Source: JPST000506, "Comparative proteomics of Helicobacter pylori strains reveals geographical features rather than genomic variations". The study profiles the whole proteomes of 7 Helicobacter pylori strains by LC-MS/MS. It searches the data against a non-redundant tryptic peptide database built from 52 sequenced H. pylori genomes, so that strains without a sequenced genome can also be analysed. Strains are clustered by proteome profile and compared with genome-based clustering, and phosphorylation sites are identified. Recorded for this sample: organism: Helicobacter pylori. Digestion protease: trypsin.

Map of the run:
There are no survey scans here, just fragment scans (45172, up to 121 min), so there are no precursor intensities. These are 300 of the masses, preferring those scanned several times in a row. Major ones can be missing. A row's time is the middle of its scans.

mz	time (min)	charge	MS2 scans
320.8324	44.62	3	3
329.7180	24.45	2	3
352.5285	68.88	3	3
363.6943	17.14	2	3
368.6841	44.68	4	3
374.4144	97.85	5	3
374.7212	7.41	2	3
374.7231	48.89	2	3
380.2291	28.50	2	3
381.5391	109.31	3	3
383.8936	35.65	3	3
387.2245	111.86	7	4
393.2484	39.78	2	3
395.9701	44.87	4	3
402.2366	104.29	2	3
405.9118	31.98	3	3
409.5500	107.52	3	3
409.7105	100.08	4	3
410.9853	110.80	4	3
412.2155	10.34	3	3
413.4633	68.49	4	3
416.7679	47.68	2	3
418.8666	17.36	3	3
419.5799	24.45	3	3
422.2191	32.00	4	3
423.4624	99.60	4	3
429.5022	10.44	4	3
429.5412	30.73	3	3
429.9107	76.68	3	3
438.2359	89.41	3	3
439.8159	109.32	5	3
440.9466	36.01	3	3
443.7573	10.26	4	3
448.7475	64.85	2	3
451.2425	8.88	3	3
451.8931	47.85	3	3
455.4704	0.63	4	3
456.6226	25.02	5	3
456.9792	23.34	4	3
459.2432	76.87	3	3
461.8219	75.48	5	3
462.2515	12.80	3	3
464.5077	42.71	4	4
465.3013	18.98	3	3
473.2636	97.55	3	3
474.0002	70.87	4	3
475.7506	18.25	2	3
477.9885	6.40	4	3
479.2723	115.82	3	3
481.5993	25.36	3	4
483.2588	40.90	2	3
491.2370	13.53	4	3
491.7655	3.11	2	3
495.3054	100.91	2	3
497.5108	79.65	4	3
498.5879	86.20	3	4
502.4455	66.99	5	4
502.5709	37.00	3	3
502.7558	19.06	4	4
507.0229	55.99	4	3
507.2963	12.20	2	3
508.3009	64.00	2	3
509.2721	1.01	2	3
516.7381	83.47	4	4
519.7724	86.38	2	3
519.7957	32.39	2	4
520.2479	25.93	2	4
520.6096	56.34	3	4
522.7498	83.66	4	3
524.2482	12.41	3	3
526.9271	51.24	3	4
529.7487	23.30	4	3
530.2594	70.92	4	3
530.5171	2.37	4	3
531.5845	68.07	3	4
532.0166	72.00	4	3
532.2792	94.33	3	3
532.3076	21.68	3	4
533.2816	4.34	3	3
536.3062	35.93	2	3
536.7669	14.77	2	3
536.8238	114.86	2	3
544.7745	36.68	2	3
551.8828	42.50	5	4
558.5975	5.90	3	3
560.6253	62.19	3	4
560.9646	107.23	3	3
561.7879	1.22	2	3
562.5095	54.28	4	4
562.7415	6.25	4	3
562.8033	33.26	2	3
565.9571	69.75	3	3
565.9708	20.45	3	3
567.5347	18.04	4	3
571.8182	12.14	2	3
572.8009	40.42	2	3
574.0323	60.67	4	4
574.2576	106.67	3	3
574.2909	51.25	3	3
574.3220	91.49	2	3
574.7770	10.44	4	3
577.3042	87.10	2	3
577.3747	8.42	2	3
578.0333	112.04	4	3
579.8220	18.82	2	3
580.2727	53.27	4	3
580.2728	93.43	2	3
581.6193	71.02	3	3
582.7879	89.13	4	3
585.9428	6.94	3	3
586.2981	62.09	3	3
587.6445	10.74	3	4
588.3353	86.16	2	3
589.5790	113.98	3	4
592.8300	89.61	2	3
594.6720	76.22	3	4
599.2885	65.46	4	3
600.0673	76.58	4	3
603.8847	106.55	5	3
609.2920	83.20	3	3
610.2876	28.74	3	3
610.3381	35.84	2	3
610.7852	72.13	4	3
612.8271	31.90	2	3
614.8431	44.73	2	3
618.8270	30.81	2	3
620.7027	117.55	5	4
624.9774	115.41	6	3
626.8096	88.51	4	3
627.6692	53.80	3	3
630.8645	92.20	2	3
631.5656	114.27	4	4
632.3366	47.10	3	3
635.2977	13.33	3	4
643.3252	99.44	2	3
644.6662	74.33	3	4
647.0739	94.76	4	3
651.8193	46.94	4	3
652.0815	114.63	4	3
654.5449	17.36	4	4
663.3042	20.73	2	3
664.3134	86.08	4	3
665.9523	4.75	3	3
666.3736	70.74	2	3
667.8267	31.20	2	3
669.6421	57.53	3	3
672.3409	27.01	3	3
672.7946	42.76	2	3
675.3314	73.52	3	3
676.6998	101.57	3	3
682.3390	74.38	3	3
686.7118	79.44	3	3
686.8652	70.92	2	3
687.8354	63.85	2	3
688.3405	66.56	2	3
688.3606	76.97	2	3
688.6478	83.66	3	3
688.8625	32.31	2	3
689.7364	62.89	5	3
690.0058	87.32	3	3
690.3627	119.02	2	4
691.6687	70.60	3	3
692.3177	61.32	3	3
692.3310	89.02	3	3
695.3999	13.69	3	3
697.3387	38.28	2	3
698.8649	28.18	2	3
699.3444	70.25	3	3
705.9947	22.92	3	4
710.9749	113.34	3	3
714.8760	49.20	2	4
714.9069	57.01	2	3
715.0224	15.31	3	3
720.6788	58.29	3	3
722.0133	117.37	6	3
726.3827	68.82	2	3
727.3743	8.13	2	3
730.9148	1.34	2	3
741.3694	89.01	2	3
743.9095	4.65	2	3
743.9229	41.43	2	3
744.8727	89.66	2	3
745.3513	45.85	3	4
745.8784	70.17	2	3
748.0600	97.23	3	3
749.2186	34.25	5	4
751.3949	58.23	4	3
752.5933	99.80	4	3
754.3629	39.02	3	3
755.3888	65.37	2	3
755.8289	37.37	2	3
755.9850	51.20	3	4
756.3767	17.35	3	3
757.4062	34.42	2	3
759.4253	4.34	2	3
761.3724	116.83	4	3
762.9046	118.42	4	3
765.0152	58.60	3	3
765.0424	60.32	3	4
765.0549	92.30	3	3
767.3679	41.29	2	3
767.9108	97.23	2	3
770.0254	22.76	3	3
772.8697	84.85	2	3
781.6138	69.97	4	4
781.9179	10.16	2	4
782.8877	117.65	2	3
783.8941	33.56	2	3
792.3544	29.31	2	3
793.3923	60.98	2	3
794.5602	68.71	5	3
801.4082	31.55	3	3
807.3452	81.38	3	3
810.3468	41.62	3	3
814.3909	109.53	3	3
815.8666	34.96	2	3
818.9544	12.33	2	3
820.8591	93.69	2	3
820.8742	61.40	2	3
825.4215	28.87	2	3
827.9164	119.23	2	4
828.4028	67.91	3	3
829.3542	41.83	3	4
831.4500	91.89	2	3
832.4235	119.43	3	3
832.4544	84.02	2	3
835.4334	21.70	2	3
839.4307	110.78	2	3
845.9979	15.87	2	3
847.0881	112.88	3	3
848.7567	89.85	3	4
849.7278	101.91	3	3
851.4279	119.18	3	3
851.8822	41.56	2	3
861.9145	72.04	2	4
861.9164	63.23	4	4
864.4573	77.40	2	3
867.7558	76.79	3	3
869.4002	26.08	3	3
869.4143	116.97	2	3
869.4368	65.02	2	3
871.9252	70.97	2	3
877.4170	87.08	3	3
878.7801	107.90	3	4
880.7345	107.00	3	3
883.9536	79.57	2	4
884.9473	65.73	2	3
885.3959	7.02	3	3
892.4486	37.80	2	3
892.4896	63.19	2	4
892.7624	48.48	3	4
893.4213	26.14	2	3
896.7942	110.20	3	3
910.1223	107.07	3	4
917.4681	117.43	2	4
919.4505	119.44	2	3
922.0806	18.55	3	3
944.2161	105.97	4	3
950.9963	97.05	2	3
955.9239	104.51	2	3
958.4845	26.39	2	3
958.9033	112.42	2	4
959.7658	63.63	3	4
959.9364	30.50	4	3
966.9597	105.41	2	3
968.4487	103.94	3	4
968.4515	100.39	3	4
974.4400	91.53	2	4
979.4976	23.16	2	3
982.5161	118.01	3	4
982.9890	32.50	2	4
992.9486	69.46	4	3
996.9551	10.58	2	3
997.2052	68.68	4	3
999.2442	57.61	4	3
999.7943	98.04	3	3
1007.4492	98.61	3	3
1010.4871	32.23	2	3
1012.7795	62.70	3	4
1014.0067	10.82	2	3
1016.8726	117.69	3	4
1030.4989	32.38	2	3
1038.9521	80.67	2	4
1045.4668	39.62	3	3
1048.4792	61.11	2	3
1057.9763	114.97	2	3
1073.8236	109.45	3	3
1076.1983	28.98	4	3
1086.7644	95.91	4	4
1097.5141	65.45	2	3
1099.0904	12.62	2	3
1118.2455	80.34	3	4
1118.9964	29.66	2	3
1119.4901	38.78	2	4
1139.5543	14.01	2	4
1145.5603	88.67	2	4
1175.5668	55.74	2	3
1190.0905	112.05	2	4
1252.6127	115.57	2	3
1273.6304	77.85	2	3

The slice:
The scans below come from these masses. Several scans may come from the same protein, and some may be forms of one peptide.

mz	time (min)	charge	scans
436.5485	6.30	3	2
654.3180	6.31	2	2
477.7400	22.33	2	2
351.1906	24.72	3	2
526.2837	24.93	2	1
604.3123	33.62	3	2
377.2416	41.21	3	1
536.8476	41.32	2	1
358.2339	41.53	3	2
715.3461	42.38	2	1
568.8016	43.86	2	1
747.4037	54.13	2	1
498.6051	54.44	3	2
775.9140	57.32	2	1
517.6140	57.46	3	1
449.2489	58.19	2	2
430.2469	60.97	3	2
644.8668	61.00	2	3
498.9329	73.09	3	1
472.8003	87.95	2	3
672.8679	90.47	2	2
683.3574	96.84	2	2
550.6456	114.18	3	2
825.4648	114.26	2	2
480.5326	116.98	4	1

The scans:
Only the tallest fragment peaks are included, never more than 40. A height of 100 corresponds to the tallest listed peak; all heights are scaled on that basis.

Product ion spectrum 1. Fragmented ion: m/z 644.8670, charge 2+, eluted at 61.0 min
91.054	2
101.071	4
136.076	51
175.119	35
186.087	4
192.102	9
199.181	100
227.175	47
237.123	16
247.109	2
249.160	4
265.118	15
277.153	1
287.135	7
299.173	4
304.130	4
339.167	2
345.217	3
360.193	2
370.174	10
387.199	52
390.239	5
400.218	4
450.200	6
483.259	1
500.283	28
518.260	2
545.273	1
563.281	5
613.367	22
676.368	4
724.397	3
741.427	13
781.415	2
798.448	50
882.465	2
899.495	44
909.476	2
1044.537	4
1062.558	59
First choice: LIYTGQIIPDR (secure)
Fragment matches:
* 101.071 = immonium Q
* 136.076 = immonium Y
* 175.119 = y1
* 186.087 = int GQ
* 199.181 = a2
* 227.175 = b2
* 237.123 = int YT-CO
* 247.109 = int YT-H2O
* 249.160 = int IY-CO
* 265.118 = int YT
* 277.153 = int IY
* 287.135 = int TGQ
* 299.173 = int GQI
* 370.174 = y3-NH3
* 387.199 = y3
* 390.239 = b3
* 400.218 = int TGQI
* 450.200 = int YTGQ
* 483.259 = y4-NH3
* 500.283 = y4
* 613.367 = y5
* 676.368 = b6
* 724.397 = y6-NH3
* 741.427 = y6
* 781.415 = y7-NH3
* 798.448 = y7
* 882.465 = y8-NH3
* 899.495 = y8
* 1062.558 = y9

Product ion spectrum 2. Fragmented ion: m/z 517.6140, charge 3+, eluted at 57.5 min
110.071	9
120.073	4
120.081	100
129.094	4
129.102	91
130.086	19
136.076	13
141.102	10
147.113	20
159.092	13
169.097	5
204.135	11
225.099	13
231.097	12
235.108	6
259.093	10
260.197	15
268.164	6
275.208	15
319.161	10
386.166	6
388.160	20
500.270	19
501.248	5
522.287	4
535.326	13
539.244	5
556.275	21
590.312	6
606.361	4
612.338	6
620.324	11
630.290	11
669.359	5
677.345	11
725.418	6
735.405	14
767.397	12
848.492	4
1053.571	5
First choice: (cam)-VNDLGFIEAPYKK (uncertain); VND(cam)LGFIEAPYKK (outside chance)
Same sequence; the site is what is uncertain.
Fragment matches (first sequence):
* 120.081 = immonium F
* 129.102 = a1
* 130.086 = y1-NH3
* 136.076 = immonium Y
* 141.102 = int AP-CO
* 147.113 = y1
* 169.097 = int AP
* 268.164 = y4(2+)
* 275.208 = y2
* 386.166 = b3
* 535.326 = y4
* 539.244 = b5-NH3
* 556.275 = b5
* 606.361 = y5
* 735.405 = y6
* 848.492 = y7

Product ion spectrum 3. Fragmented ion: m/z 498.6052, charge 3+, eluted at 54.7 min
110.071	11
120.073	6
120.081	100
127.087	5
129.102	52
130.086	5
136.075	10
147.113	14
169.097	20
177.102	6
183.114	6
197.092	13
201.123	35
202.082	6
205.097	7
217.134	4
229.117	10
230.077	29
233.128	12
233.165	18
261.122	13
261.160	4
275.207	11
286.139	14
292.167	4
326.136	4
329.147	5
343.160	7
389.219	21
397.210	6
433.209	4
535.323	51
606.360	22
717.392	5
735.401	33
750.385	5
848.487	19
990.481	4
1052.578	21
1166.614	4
First choice: VNDLGFIEAPYKK (secure)
Fragment matches:
* 120.081 = immonium F
* 129.102 = y1-H2O
* 130.086 = y1-NH3
* 136.075 = immonium Y
* 147.113 = y1
* 169.097 = int AP
* 177.102 = int GF-CO
* 197.092 = b2-NH3
* 201.123 = int DL-CO
* 202.082 = int ND-CO
* 205.097 = int GF
* 229.117 = int DL
* 230.077 = int ND
* 233.128 = int PY-CO
* 233.165 = int FI-CO
* 261.122 = int PY
* 261.160 = int FI
* 275.207 = y2
* 286.139 = int DLG
* 292.167 = int YK
* 329.147 = b3
* 343.160 = int NDL
* 389.219 = int PYK
* 433.209 = int DLGF
* 535.323 = y4
* 606.360 = y5
* 717.392 = y6-H2O
* 735.401 = y6
* 848.487 = y7
* 1052.578 = y9

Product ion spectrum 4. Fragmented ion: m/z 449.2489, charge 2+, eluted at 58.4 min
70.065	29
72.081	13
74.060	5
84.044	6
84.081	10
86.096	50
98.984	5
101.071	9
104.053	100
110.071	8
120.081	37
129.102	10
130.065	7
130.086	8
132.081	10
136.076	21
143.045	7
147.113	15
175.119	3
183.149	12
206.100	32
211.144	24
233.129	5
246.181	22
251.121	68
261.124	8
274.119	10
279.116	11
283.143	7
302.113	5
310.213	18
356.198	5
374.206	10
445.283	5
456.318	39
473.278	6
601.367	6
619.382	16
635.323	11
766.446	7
First choice: MFYPLVK (secure)
Fragment matches:
* 70.065 = immonium P
* 72.081 = immonium V
* 84.081 = immonium K-NH3
* 86.096 = immonium L/I
* 104.053 = immonium M
* 120.081 = immonium F
* 129.102 = y1-H2O
* 130.086 = y1-NH3
* 136.076 = immonium Y
* 147.113 = y1
* 183.149 = int PL-CO
* 211.144 = int PL
* 233.129 = int YP-CO
* 246.181 = y2
* 251.121 = a2
* 261.124 = int YP
* 279.116 = b2
* 310.213 = int PLV
* 374.206 = int YPL
* 456.318 = y4
* 473.278 = int YPLV
* 619.382 = y5
* 766.446 = y6

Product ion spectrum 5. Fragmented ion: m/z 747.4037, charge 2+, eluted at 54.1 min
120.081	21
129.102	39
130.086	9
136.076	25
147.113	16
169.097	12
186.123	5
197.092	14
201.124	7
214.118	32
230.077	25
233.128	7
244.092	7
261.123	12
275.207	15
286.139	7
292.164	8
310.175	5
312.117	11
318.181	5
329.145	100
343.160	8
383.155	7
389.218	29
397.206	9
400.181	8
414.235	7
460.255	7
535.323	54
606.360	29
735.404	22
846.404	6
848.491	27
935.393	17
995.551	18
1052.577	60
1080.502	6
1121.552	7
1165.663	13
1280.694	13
Same neutral mass as scan 3, in a different charge state. The peaks in common include that scan's b3, y1, y2, y4, y5, y6, y7 and y9.
First choice: VNDLGFIEAPYKK (secure)
Fragment matches:
* 120.081 = immonium F
* 129.102 = y1-H2O
* 130.086 = y1-NH3
* 136.076 = immonium Y
* 147.113 = y1
* 169.097 = int AP
* 186.123 = a2
* 197.092 = b2-NH3
* 214.118 = b2
* 230.077 = int ND
* 233.128 = int PY-CO
* 261.123 = int PY
* 275.207 = y2
* 286.139 = int DLG
* 292.164 = int YK
* 312.117 = b3-NH3
* 318.181 = int LGF
* 329.145 = b3
* 343.160 = int NDL
* 389.218 = int PYK
* 400.181 = int NDLG
* 460.255 = int APYK
* 535.323 = y4
* 606.360 = y5
* 735.404 = y6
* 848.491 = y7
* 995.551 = y8
* 1052.577 = y9
* 1165.663 = y10
* 1280.694 = y11

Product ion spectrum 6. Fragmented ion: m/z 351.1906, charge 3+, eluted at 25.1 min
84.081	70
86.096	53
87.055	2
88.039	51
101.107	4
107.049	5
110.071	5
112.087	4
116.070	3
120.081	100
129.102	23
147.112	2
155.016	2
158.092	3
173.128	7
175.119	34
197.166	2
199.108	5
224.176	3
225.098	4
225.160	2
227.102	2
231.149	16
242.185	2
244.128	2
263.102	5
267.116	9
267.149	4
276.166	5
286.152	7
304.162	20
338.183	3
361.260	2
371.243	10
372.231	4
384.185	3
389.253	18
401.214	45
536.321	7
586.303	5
First choice: KLFFDPER (secure)
Fragment matches:
* 84.081 = immonium K-NH3
* 86.096 = immonium L/I
* 88.039 = immonium D
* 101.107 = a1
* 112.087 = immonium R-NH3
* 120.081 = immonium F
* 158.092 = y1-NH3
* 175.119 = y1
* 199.108 = int PE-CO
* 224.176 = b2-H2O
* 225.160 = b2-NH3
* 227.102 = int PE
* 242.185 = b2
* 263.102 = int FD
* 286.152 = y2-H2O
* 304.162 = y2
* 361.260 = a3
* 371.243 = b3-H2O
* 372.231 = b3-NH3
* 384.185 = y3-NH3
* 389.253 = b3
* 401.214 = y3
* 536.321 = b4

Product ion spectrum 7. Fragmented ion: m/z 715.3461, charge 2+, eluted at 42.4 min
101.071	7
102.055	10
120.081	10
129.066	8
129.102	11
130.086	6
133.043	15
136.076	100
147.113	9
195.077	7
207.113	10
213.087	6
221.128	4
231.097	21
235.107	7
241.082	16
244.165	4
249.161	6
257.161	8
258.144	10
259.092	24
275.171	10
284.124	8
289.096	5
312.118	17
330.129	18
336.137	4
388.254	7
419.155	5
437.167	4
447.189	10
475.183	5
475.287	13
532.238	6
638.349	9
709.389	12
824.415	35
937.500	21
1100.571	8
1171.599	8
First choice: EEAYIDAYSLQK (secure)
Fragment matches:
* 101.071 = immonium Q
* 102.055 = a1
* 129.102 = y1-H2O
* 130.086 = y1-NH3
* 136.076 = immonium Y
* 147.113 = y1
* 207.113 = int AY-CO
* 231.097 = a2
* 235.107 = int AY
* 241.082 = b2-H2O
* 257.161 = y2-H2O
* 258.144 = y2-NH3
* 259.092 = b2
* 275.171 = y2
* 312.118 = b3-H2O
* 330.129 = b3
* 388.254 = y3
* 437.167 = int DAYS
* 475.183 = b4-H2O
* 475.287 = y4
* 638.349 = y5
* 709.389 = y6
* 824.415 = y7
* 937.500 = y8
* 1100.571 = y9
* 1171.599 = y10

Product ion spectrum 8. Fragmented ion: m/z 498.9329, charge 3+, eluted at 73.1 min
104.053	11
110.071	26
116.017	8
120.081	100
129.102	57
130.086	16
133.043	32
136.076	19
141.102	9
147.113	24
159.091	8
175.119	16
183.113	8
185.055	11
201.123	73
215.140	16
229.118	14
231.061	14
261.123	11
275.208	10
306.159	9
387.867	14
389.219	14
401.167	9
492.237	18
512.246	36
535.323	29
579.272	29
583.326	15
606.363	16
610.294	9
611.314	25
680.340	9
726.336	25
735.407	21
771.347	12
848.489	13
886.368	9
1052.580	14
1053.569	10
Relative to scan 3, the neutral mass is about 0.98 Da heavier. Recurring here: scan 3's y1, y2, y4, y5, y6, y7 and y9.
First choice: VN(deam)DLGFIEAPYKK (probable)
Fragment matches:
* 120.081 = immonium F
* 129.102 = y1-H2O
* 130.086 = y1-NH3
* 136.076 = immonium Y
* 147.113 = y1
* 275.208 = y2
* 389.219 = int PYK
* 401.167 = int N(deam)DLG
* 535.323 = y4
* 606.363 = y5
* 735.407 = y6
* 848.489 = y7
* 1052.580 = y9

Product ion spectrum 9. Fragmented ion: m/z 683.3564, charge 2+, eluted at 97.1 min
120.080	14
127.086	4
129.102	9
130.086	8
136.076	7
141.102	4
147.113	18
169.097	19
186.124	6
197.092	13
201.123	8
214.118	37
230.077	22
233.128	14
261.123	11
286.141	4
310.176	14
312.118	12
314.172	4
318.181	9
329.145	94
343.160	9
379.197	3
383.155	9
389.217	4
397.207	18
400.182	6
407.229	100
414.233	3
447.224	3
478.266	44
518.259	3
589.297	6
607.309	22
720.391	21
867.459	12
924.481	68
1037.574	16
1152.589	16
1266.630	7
Relative to scan 5, the neutral mass is about 128.09 Da lighter. Recurring here: scan 5's b2, b3 and y1. Shifted by that mass: that scan's y4 to 407.229 (y3 here), y5 to 478.266 (y4 here), y6 to 607.309 (y5 here), y7 to 720.391 (y6 here), y8 to 867.459 (y7 here).
First choice: VNDLGFIEAPYK (secure)
Fragment matches:
* 120.080 = immonium F
* 129.102 = y1-H2O
* 130.086 = y1-NH3
* 136.076 = immonium Y
* 141.102 = int AP-CO
* 147.113 = y1
* 169.097 = int AP
* 186.124 = a2
* 197.092 = b2-NH3
* 214.118 = b2
* 230.077 = int ND
* 233.128 = int PY-CO
* 261.123 = int PY
* 286.141 = int DLG
* 310.176 = y2
* 312.118 = b3-NH3
* 314.172 = int IEA
* 318.181 = int LGF
* 329.145 = b3
* 343.160 = int NDL
* 389.217 = y3-H2O
* 400.182 = int NDLG
* 407.229 = y3
* 447.224 = int GFIE
* 478.266 = y4
* 589.297 = y5-H2O
* 607.309 = y5
* 720.391 = y6
* 867.459 = y7
* 924.481 = y8
* 1037.574 = y9
* 1152.589 = y10
* 1266.630 = y11

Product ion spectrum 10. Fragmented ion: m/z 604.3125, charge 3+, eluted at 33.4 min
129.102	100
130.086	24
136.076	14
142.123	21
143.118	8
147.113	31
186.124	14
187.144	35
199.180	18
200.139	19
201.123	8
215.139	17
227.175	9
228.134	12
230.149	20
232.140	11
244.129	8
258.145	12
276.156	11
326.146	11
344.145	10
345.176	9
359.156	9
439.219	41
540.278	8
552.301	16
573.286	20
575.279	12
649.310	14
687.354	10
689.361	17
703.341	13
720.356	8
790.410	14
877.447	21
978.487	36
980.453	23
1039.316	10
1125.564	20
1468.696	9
First choice: ITKDDIFTSTHIYEK (secure)
Fragment matches:
* 129.102 = y1-H2O
* 130.086 = y1-NH3
* 136.076 = immonium Y
* 147.113 = y1
* 187.144 = a2
* 215.139 = b2
* 230.149 = int TK
* 244.129 = int KD
* 258.145 = y2-H2O
* 276.156 = y2
* 326.146 = int STH
* 344.145 = int DDI
* 345.176 = int TKD
* 359.156 = int KDD
* 439.219 = y3
* 552.301 = y4
* 573.286 = b5
* 689.361 = y5
* 790.410 = y6
* 877.447 = y7
* 978.487 = y8
* 1125.564 = y9
* 1468.696 = y12

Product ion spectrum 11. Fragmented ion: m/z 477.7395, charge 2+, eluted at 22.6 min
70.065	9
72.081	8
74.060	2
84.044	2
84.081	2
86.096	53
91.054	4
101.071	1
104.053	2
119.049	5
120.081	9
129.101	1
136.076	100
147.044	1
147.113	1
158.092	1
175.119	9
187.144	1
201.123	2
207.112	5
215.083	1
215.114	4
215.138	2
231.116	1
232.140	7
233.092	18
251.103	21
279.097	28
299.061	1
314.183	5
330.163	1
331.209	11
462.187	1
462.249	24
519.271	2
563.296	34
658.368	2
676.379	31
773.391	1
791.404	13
First choice: YDLTMVGR (secure)
Fragment matches:
* 72.081 = immonium V
* 74.060 = immonium T
* 86.096 = immonium L/I
* 104.053 = immonium M
* 136.076 = immonium Y
* 158.092 = y1-NH3
* 175.119 = y1
* 187.144 = int LT-CO
* 215.114 = y2-NH3
* 215.138 = int LT
* 231.116 = int MV
* 232.140 = y2
* 251.103 = a2
* 279.097 = b2
* 314.183 = y3-NH3
* 330.163 = int DLT
* 331.209 = y3
* 462.249 = y4
* 563.296 = y5
* 658.368 = y6-H2O
* 676.379 = y6
* 773.391 = y7-H2O
* 791.404 = y7

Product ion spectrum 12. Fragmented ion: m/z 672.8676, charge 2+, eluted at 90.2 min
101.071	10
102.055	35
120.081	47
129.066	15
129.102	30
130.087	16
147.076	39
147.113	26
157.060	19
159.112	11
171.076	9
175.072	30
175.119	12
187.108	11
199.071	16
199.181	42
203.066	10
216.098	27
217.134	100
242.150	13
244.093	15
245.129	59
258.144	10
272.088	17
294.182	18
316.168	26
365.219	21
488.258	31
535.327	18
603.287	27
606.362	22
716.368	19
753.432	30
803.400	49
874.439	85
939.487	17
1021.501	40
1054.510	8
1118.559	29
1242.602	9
First choice: LIPFASLDANQR (secure)
Fragment matches:
* 101.071 = immonium Q
* 120.081 = immonium F
* 175.119 = y1
* 199.181 = a2
* 316.168 = int PFA
* 488.258 = y4
* 603.287 = y5
* 716.368 = y6
* 803.400 = y7
* 874.439 = y8
* 1021.501 = y9
* 1118.559 = y10

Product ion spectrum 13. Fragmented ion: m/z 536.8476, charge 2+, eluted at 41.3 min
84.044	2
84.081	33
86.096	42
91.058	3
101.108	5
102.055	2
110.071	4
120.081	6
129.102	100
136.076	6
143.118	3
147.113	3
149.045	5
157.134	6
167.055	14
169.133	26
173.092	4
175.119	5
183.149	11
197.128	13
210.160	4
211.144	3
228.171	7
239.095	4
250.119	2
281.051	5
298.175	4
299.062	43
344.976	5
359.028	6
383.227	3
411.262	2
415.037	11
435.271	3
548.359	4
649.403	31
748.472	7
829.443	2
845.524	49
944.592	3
First choice: KVPVTILFR (secure)
Fragment matches:
* 84.081 = immonium K-NH3
* 86.096 = immonium L/I
* 101.108 = a1
* 120.081 = immonium F
* 175.119 = y1
* 210.160 = b2-H2O
* 211.144 = b2-NH3
* 228.171 = b2
* 298.175 = int PVT
* 411.262 = int PVTI
* 435.271 = y3
* 548.359 = y4
* 649.403 = y5
* 748.472 = y6
* 845.524 = y7
* 944.592 = y8

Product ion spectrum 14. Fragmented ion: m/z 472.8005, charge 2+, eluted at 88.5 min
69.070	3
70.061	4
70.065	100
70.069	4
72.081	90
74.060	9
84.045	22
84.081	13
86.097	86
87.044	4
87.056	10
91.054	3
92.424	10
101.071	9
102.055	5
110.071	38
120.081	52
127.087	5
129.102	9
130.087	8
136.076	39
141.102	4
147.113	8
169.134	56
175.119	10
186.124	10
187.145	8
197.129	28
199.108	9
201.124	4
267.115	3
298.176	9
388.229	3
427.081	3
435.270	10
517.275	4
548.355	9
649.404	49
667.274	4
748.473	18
Relative to scan 13, this peptide measures about 128.09 Da lighter. Shared peaks include scan 13's y1, y3, y4, y5 and y6.
First choice: VPVTILFR (secure)
Fragment matches:
* 70.065 = immonium P
* 72.081 = immonium V
* 74.060 = immonium T
* 86.097 = immonium L/I
* 120.081 = immonium F
* 169.134 = a2
* 175.119 = y1
* 197.129 = b2
* 201.124 = int VT
* 298.176 = int PVT
* 435.270 = y3
* 548.355 = y4
* 649.404 = y5
* 748.473 = y6

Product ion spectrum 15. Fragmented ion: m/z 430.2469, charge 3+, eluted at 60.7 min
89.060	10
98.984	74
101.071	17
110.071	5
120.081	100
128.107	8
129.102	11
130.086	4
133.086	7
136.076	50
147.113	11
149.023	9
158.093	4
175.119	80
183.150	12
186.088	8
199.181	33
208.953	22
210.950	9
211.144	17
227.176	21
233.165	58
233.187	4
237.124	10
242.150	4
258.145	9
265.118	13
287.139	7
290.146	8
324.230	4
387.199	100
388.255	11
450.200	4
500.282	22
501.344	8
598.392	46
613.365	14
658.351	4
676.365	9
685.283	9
The same neutral mass as scan 1, at another charge and at about the same time. The peaks in common include scan 1's b2, b6, y1, y3, y4 and y5.
First choice: LIYTGQIIPDR (secure)
Fragment matches:
* 101.071 = immonium Q
* 136.076 = immonium Y
* 158.093 = y1-NH3
* 175.119 = y1
* 183.150 = int IP-CO
* 186.088 = int GQ
* 199.181 = a2
* 211.144 = int IP
* 227.176 = b2
* 237.124 = int YT-CO
* 242.150 = int QI
* 265.118 = int YT
* 290.146 = y2
* 324.230 = int IIP
* 387.199 = y3
* 450.200 = int YTGQ
* 500.282 = y4
* 613.365 = y5
* 658.351 = b6-H2O
* 676.365 = b6

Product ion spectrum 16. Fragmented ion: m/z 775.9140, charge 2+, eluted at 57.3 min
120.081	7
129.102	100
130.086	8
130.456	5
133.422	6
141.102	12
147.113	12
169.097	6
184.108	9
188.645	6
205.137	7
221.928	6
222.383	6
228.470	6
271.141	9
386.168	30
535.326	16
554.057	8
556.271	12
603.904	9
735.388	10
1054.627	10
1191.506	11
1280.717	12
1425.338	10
First choice: (cam)-VNDLGFIEAPYKK (uncertain)
Fragment matches:
* 120.081 = immonium F
* 129.102 = a1
* 130.086 = y1-NH3
* 141.102 = int AP-CO
* 147.113 = y1
* 169.097 = int AP
* 271.141 = b2
* 386.168 = b3
* 535.326 = y4
* 556.271 = b5

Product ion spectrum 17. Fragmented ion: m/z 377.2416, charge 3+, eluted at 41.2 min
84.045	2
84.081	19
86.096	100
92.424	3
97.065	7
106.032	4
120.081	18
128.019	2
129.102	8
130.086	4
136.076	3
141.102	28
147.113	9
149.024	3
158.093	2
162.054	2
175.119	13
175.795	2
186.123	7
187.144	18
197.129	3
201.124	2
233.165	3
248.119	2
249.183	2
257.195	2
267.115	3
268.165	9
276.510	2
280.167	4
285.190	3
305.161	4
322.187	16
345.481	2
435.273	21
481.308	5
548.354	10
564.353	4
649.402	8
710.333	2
Relative to scan 13, the neutral mass is about 57.02 Da heavier. Recurring here: scan 13's y1, y3, y4 and y5. Moved by the same mass: scan 13's b2 to 285.190.
First choice: (cam)-KVPVTILFR (favoured); K(cam)VPVTILFR (outside chance)
Same sequence; the site is what is uncertain.
Fragment matches (first sequence):
* 84.081 = immonium K-NH3
* 86.096 = immonium L/I
* 120.081 = immonium F
* 158.093 = y1-NH3
* 175.119 = y1
* 186.123 = b1
* 197.129 = int VP
* 201.124 = int VT
* 257.195 = a2
* 268.165 = b2-NH3
* 285.190 = b2
* 305.161 = y2-NH3
* 322.187 = y2
* 435.273 = y3
* 481.308 = b4
* 548.354 = y4
* 564.353 = b5-H2O
* 649.402 = y5

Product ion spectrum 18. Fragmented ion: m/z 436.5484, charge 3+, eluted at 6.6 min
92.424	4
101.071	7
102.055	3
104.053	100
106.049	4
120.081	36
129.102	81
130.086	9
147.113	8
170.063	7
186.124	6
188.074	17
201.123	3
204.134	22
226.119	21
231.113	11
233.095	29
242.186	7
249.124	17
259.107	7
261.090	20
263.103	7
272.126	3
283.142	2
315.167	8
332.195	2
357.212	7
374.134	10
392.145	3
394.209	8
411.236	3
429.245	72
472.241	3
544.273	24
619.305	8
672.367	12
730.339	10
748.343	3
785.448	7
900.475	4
First choice: MEFDLKDPQGK (secure)
Fragment matches:
* 101.071 = immonium Q
* 102.055 = immonium E
* 104.053 = immonium M
* 120.081 = immonium F
* 129.102 = y1-H2O
* 130.086 = y1-NH3
* 147.113 = y1
* 186.124 = y2-H2O
* 204.134 = y2
* 226.119 = int PQ
* 233.095 = a2
* 242.186 = int LK
* 261.090 = b2
* 263.103 = int FD
* 283.142 = int PQG
* 315.167 = y3-NH3
* 332.195 = y3
* 357.212 = int DLK
* 374.134 = int EFD-H2O
* 392.145 = int EFD
* 411.236 = y4-H2O
* 429.245 = y4
* 472.241 = int DLKD
* 544.273 = y5
* 672.367 = y6
* 785.448 = y7
* 900.475 = y8

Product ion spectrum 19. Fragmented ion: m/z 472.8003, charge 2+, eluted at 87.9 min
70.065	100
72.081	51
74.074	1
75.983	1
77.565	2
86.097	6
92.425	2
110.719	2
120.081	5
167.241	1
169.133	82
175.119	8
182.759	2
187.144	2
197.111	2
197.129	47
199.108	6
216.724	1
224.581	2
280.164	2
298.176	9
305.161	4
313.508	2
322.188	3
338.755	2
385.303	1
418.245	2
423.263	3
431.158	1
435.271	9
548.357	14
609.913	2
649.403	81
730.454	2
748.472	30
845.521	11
The same precursor as scan 14. Shared peaks include that scan's b2, y1, y3, y4, y5 and y6.
First choice: VPVTILFR (secure)
Fragment matches:
* 70.065 = immonium P
* 72.081 = immonium V
* 86.097 = immonium L/I
* 120.081 = immonium F
* 169.133 = a2
* 175.119 = y1
* 197.129 = b2
* 280.164 = int PVT-H2O
* 298.176 = int PVT
* 305.161 = y2-NH3
* 322.188 = y2
* 418.245 = y3-NH3
* 423.263 = y7(2+)
* 435.271 = y3
* 548.357 = y4
* 649.403 = y5
* 730.454 = y6-H2O
* 748.472 = y6
* 845.521 = y7

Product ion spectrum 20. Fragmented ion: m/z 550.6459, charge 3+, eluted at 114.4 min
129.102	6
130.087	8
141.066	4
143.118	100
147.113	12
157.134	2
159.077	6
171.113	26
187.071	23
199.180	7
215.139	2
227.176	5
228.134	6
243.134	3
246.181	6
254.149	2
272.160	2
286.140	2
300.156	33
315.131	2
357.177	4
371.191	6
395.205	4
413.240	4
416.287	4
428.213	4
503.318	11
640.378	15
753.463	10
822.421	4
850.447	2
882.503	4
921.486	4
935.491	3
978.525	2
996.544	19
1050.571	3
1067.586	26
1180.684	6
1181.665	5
First choice: AVGELLANELHSGLVK (secure)
Fragment matches:
* 129.102 = y1-H2O
* 130.087 = y1-NH3
* 143.118 = a2
* 147.113 = y1
* 159.077 = int GE-CO
* 171.113 = b2
* 187.071 = int GE
* 199.180 = int LL-CO
* 215.139 = int EL-CO
* 227.176 = int LL
* 228.134 = b3
* 243.134 = int EL
* 246.181 = y2
* 286.140 = int VGE
* 300.156 = int GEL
* 315.131 = int ANE
* 357.177 = b4
* 395.205 = int LHSG
* 413.240 = int GELL
* 416.287 = y4
* 428.213 = int LANE
* 503.318 = y5
* 640.378 = y6
* 753.463 = y7
* 882.503 = y8
* 996.544 = y9
* 1067.586 = y10

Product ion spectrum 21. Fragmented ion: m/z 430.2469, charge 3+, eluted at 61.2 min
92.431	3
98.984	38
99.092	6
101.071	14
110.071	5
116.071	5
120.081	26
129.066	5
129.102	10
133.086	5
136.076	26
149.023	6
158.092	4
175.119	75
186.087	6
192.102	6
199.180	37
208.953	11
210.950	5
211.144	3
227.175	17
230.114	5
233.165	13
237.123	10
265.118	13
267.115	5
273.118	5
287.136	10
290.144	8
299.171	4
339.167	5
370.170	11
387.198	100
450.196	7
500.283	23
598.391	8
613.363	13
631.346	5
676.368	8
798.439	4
The same precursor as scan 15. The peaks in common include scan 15's b2, b6, y1, y2, y3, y4 and y5.
First choice: LIYTGQIIPDR (secure)
Fragment matches:
* 101.071 = immonium Q
* 136.076 = immonium Y
* 158.092 = y1-NH3
* 175.119 = y1
* 186.087 = int GQ
* 199.180 = a2
* 211.144 = int IP
* 227.175 = b2
* 237.123 = int YT-CO
* 265.118 = int YT
* 273.118 = y2-NH3
* 287.136 = int TGQ
* 290.144 = y2
* 299.171 = int GQI
* 370.170 = y3-NH3
* 387.198 = y3
* 450.196 = int YTGQ
* 500.283 = y4
* 613.363 = y5
* 676.368 = b6
* 798.439 = y7

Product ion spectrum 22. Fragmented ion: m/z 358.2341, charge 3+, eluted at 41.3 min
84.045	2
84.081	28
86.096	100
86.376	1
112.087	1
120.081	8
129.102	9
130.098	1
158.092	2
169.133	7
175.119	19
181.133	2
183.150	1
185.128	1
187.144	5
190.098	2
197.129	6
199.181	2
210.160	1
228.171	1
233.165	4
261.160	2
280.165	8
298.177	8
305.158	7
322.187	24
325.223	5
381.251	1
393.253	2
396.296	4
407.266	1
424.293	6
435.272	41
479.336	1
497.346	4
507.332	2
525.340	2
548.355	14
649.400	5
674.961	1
Same neutral mass as scan 13, at another charge and at about the same time. The peaks in common include scan 13's b2, y1, y3, y4 and y5.
First choice: KVPVTILFR (secure)
Fragment matches:
* 84.081 = immonium K-NH3
* 86.096 = immonium L/I
* 112.087 = immonium R-NH3
* 120.081 = immonium F
* 158.092 = y1-NH3
* 169.133 = int VP-CO
* 175.119 = y1
* 197.129 = int VP
* 210.160 = b2-H2O
* 228.171 = b2
* 233.165 = int LF-CO
* 261.160 = int LF
* 280.165 = int PVT-H2O
* 298.177 = int PVT
* 305.158 = y2-NH3
* 322.187 = y2
* 325.223 = b3
* 396.296 = a4
* 407.266 = b4-NH3
* 424.293 = b4
* 435.272 = y3
* 497.346 = a5
* 507.332 = b5-H2O
* 525.340 = b5
* 548.355 = y4
* 649.400 = y5

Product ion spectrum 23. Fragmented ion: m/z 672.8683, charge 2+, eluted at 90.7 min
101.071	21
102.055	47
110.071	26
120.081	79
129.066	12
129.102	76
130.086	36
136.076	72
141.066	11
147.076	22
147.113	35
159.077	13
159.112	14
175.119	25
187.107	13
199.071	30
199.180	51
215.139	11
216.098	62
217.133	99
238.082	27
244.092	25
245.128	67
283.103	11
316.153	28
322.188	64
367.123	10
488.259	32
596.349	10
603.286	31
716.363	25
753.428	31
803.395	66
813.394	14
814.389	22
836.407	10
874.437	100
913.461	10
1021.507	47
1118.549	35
The same precursor as scan 12. The peaks in common include scan 12's y1, y4, y5, y6, y7, y8, y9 and y10.
First choice: LIPFASLDANQR (secure)
Fragment matches:
* 101.071 = immonium Q
* 120.081 = immonium F
* 175.119 = y1
* 199.180 = a2
* 316.153 = int SLD
* 488.259 = y4
* 603.286 = y5
* 716.363 = y6
* 803.395 = y7
* 874.437 = y8
* 1021.507 = y9
* 1118.549 = y10

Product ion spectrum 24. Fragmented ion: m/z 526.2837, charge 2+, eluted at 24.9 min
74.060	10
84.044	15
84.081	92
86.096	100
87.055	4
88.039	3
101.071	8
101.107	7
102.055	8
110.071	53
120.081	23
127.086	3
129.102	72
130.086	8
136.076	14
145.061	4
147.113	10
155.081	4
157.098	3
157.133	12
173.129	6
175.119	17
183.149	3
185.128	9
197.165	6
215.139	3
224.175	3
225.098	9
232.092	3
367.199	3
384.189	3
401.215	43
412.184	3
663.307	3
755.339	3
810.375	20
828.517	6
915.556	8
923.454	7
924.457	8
First choice: KLFFDPER (secure)
Fragment matches:
* 84.044 = immonium E-H2O
* 84.081 = immonium K-NH3
* 86.096 = immonium L/I
* 88.039 = immonium D
* 101.107 = a1
* 102.055 = immonium E
* 120.081 = immonium F
* 175.119 = y1
* 224.175 = b2-H2O
* 384.189 = y3-NH3
* 401.215 = y3
* 663.307 = y5
* 810.375 = y6
* 923.454 = y7
* 924.457 = y7 13C

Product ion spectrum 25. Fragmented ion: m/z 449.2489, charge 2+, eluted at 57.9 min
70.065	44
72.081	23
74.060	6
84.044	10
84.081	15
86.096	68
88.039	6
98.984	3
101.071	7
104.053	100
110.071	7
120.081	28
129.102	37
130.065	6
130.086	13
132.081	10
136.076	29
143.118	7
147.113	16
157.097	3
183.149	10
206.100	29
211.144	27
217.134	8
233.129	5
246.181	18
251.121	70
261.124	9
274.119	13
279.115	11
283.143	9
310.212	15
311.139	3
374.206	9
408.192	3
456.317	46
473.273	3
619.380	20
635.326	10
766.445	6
The same precursor as scan 4. Recurring here: scan 4's b2, y1, y2, y4, y5 and y6.
First choice: MFYPLVK (secure)
Fragment matches:
* 70.065 = immonium P
* 72.081 = immonium V
* 84.081 = immonium K-NH3
* 86.096 = immonium L/I
* 104.053 = immonium M
* 120.081 = immonium F
* 129.102 = y1-H2O
* 130.086 = y1-NH3
* 136.076 = immonium Y
* 147.113 = y1
* 183.149 = int PL-CO
* 211.144 = int PL
* 233.129 = int YP-CO
* 246.181 = y2
* 251.121 = a2
* 261.124 = int YP
* 279.115 = b2
* 283.143 = int FY-CO
* 310.212 = int PLV
* 311.139 = int FY
* 374.206 = int YPL
* 408.192 = int FYP
* 456.317 = y4
* 473.273 = int YPLV
* 619.380 = y5
* 766.445 = y6

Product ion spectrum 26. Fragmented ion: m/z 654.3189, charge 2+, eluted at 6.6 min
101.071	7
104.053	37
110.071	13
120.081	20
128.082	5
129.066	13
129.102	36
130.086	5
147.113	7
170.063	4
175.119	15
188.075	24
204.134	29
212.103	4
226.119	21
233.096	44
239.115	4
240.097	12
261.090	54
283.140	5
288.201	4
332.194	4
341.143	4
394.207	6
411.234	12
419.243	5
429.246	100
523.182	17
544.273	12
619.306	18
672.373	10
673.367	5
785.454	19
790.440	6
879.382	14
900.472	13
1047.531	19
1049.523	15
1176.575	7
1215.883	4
The same neutral mass as scan 18, at another charge and at about the same time. Recurring here: scan 18's y1, y2, y3, y4, y5, y6, y7 and y8.
First choice: MEFDLKDPQGK (secure)
Fragment matches:
* 101.071 = immonium Q
* 104.053 = immonium M
* 120.081 = immonium F
* 129.102 = y1-H2O
* 130.086 = y1-NH3
* 147.113 = y1
* 204.134 = y2
* 226.119 = int PQ
* 233.096 = a2
* 261.090 = b2
* 283.140 = int PQG
* 332.194 = y3
* 341.143 = int DPQ
* 411.234 = y4-H2O
* 429.246 = y4
* 523.182 = b4
* 544.273 = y5
* 672.373 = y6
* 785.454 = y7
* 879.382 = b7
* 900.472 = y8
* 1047.531 = y9
* 1176.575 = y10

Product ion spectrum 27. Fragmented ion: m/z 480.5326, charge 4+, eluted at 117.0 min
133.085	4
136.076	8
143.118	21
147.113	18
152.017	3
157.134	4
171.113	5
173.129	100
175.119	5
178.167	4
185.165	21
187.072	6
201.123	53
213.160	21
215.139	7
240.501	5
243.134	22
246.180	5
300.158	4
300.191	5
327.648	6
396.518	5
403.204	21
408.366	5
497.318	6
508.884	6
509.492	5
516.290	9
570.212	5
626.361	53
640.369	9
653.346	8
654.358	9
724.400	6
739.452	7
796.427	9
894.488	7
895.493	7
Against scan 20, the neutral mass is about 269.19 Da heavier. The peaks in common include scan 20's y1, y2 and y6. Moved by the same mass: that scan's b3 to 497.318 (b5 here), b4 to 626.361 (b6 here).
First choice: IRAVGELLANELHSGLVK (probable)
Fragment matches:
* 147.113 = y1
* 246.180 = y2
* 497.318 = b5
* 626.361 = b6
* 640.369 = y6
* 739.452 = b7
Probable co-eluting peptide: SLVLEVAAHLGGNR/3 at m/z 479.27, with y1 175.119, b2 201.123, b3 300.191, y4 403.204, y5 516.290, y6 653.346, y9 894.488

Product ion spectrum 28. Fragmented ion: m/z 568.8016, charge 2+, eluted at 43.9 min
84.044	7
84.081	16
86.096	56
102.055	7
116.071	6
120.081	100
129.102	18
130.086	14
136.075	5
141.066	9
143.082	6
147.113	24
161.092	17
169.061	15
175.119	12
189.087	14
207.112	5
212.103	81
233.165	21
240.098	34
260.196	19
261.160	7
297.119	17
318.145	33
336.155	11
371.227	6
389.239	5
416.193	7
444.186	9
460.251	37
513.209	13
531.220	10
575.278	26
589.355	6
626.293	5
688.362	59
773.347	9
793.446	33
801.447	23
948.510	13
First choice: TSFIIN(deam)GVER (secure)
Fragment matches:
* 84.044 = immonium E-H2O
* 86.096 = immonium L/I
* 102.055 = immonium E
* 120.081 = immonium F
* 161.092 = a2
* 175.119 = y1
* 189.087 = b2
* 233.165 = int FI-CO
* 261.160 = int FI
* 318.145 = b3-H2O
* 336.155 = b3
* 460.251 = y4
* 575.278 = y5
* 688.362 = y6
* 801.447 = y7
* 948.510 = y8

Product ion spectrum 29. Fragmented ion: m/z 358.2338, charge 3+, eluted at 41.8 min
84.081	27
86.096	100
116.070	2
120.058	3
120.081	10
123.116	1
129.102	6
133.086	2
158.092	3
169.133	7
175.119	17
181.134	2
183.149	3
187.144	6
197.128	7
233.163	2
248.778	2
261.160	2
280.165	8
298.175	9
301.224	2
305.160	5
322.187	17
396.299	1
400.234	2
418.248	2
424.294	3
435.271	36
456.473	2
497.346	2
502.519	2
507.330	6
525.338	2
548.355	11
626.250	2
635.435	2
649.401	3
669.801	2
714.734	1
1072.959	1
Same precursor as scan 22. Recurring here: that scan's b4, b5, y1, y2, y3, y4 and y5.
First choice: KVPVTILFR (secure)
Fragment matches:
* 84.081 = immonium K-NH3
* 86.096 = immonium L/I
* 120.081 = immonium F
* 158.092 = y1-NH3
* 169.133 = int VP-CO
* 175.119 = y1
* 197.128 = int VP
* 233.163 = int LF-CO
* 261.160 = int LF
* 280.165 = int PVT-H2O
* 298.175 = int PVT
* 305.160 = y2-NH3
* 322.187 = y2
* 396.299 = a4
* 418.248 = y3-NH3
* 424.294 = b4
* 435.271 = y3
* 497.346 = a5
* 507.330 = b5-H2O
* 525.338 = b5
* 548.355 = y4
* 649.401 = y5

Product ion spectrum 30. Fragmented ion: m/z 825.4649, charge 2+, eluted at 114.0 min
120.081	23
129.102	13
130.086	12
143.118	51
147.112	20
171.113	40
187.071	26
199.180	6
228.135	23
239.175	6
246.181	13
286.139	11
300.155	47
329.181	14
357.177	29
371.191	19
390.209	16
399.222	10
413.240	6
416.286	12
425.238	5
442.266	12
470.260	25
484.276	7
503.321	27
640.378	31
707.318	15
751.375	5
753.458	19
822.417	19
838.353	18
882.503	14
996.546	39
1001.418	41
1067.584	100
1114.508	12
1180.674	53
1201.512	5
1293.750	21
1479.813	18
The same neutral mass as scan 20, in a different charge state and at about the same time. Recurring here: scan 20's y2, y4, y5, y6, y7, y8, y9 and y10.
First choice: AVGELLANELHSGLVK (secure)
Fragment matches:
* 129.102 = y1-H2O
* 130.086 = y1-NH3
* 143.118 = a2
* 147.112 = y1
* 171.113 = b2
* 187.071 = int GE
* 228.135 = b3
* 246.181 = y2
* 286.139 = int VGE
* 300.155 = int GEL
* 329.181 = a4
* 357.177 = b4
* 399.222 = int VGEL
* 413.240 = int GELL
* 416.286 = y4
* 442.266 = a5
* 470.260 = b5
* 503.321 = y5
* 640.378 = y6
* 753.458 = y7
* 882.503 = y8
* 996.546 = y9
* 1067.584 = y10
* 1180.674 = y11
* 1293.750 = y12
* 1479.813 = y14

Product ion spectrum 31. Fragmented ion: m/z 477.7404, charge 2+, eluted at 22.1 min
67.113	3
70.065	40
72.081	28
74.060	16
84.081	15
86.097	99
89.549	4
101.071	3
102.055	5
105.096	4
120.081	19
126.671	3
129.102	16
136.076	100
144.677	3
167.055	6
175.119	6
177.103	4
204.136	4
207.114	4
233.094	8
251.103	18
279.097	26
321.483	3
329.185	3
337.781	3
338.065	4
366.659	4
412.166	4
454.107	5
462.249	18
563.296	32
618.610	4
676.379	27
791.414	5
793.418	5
The same precursor as scan 11. The peaks in common include that scan's b2, y1, y4, y5, y6 and y7.
First choice: YDLTMVGR (secure)
Fragment matches:
* 72.081 = immonium V
* 74.060 = immonium T
* 86.097 = immonium L/I
* 136.076 = immonium Y
* 175.119 = y1
* 233.094 = int TM
* 251.103 = a2
* 279.097 = b2
* 462.249 = y4
* 563.296 = y5
* 676.379 = y6
* 791.414 = y7

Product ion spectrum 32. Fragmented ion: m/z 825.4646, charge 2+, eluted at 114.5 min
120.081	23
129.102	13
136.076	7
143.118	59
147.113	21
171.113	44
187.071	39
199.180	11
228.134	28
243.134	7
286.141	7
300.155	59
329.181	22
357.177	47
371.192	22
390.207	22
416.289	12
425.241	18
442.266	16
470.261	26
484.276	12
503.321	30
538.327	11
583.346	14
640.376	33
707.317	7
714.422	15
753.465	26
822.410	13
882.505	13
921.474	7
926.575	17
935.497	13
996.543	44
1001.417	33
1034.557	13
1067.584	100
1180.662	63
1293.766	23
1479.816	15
The same precursor as scan 30. The peaks in common include that scan's y5, y6, y7, y8, y9, y10, y11 and y14.
First choice: AVGELLANELHSGLVK (secure)
Fragment matches:
* 129.102 = y1-H2O
* 143.118 = a2
* 147.113 = y1
* 171.113 = b2
* 187.071 = int GE
* 228.134 = b3
* 243.134 = int EL
* 286.141 = int VGE
* 300.155 = int GEL
* 329.181 = a4
* 357.177 = b4
* 416.289 = y4
* 442.266 = a5
* 470.261 = b5
* 503.321 = y5
* 583.346 = b6
* 640.376 = y6
* 753.465 = y7
* 882.505 = y8
* 996.543 = y9
* 1067.584 = y10
* 1180.662 = y11
* 1479.816 = y14

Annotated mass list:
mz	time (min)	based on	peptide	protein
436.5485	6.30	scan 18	MEFDLKDPQGK	rpoBC
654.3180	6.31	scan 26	MEFDLKDPQGK	rpoBC
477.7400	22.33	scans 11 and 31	YDLTMVGR	rpoBC
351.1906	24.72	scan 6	KLFFDPER	rpoBC
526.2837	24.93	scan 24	KLFFDPER	rpoBC
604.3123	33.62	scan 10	ITKDDIFTSTHIYEK	rpoBC
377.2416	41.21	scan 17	(cam)-KVPVTILFR (site uncertain)	rpoBC
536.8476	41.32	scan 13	KVPVTILFR	rpoBC
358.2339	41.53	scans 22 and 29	KVPVTILFR	rpoBC
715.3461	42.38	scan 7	EEAYIDAYSLQK	rpoBC
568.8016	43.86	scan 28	TSFIIN(deam)GVER	rpoBC
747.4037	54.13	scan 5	VNDLGFIEAPYKK	rpoBC
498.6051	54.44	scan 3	VNDLGFIEAPYKK	rpoBC
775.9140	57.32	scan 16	(cam)-VNDLGFIEAPYKK (only a guess)	rpoBC, if the peptide is right
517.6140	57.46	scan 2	(cam)-VNDLGFIEAPYKK (uncertain)	rpoBC, if the peptide is right
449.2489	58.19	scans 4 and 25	MFYPLVK	rpoBC
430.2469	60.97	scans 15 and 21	LIYTGQIIPDR	rpoBC
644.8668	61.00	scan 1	LIYTGQIIPDR	rpoBC
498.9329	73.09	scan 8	VN(deam)DLGFIEAPYKK	rpoBC
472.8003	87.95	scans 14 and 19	VPVTILFR	rpoBC
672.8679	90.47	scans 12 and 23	LIPFASLDANQR	rpoBC
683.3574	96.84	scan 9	VNDLGFIEAPYK	rpoBC
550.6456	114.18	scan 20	AVGELLANELHSGLVK	rpoBC
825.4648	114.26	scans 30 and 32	AVGELLANELHSGLVK	rpoBC
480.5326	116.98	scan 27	IRAVGELLANELHSGLVK	rpoBC

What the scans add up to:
- Scans 1, 3, 4, 5, 6, 7, 8, 9, 10, 11, 12, 13, 14, 15, 17, 18, 19, 20, 21, 22, 23, 24, 25, 26, 27, 28, 29, 30, 31 and 32: 15 peptides of Bifunctional DNA-directed RNA polymerase subunit beta-beta' (rpoBC, O25806). These scans cover residues 137-146, 172-182, 205-213, 225-231, 240-262, 399-414, 465-482, 595-607, 754-765 and 832-846 of its 2890 residues. Scans 2 and 16 may belong here too.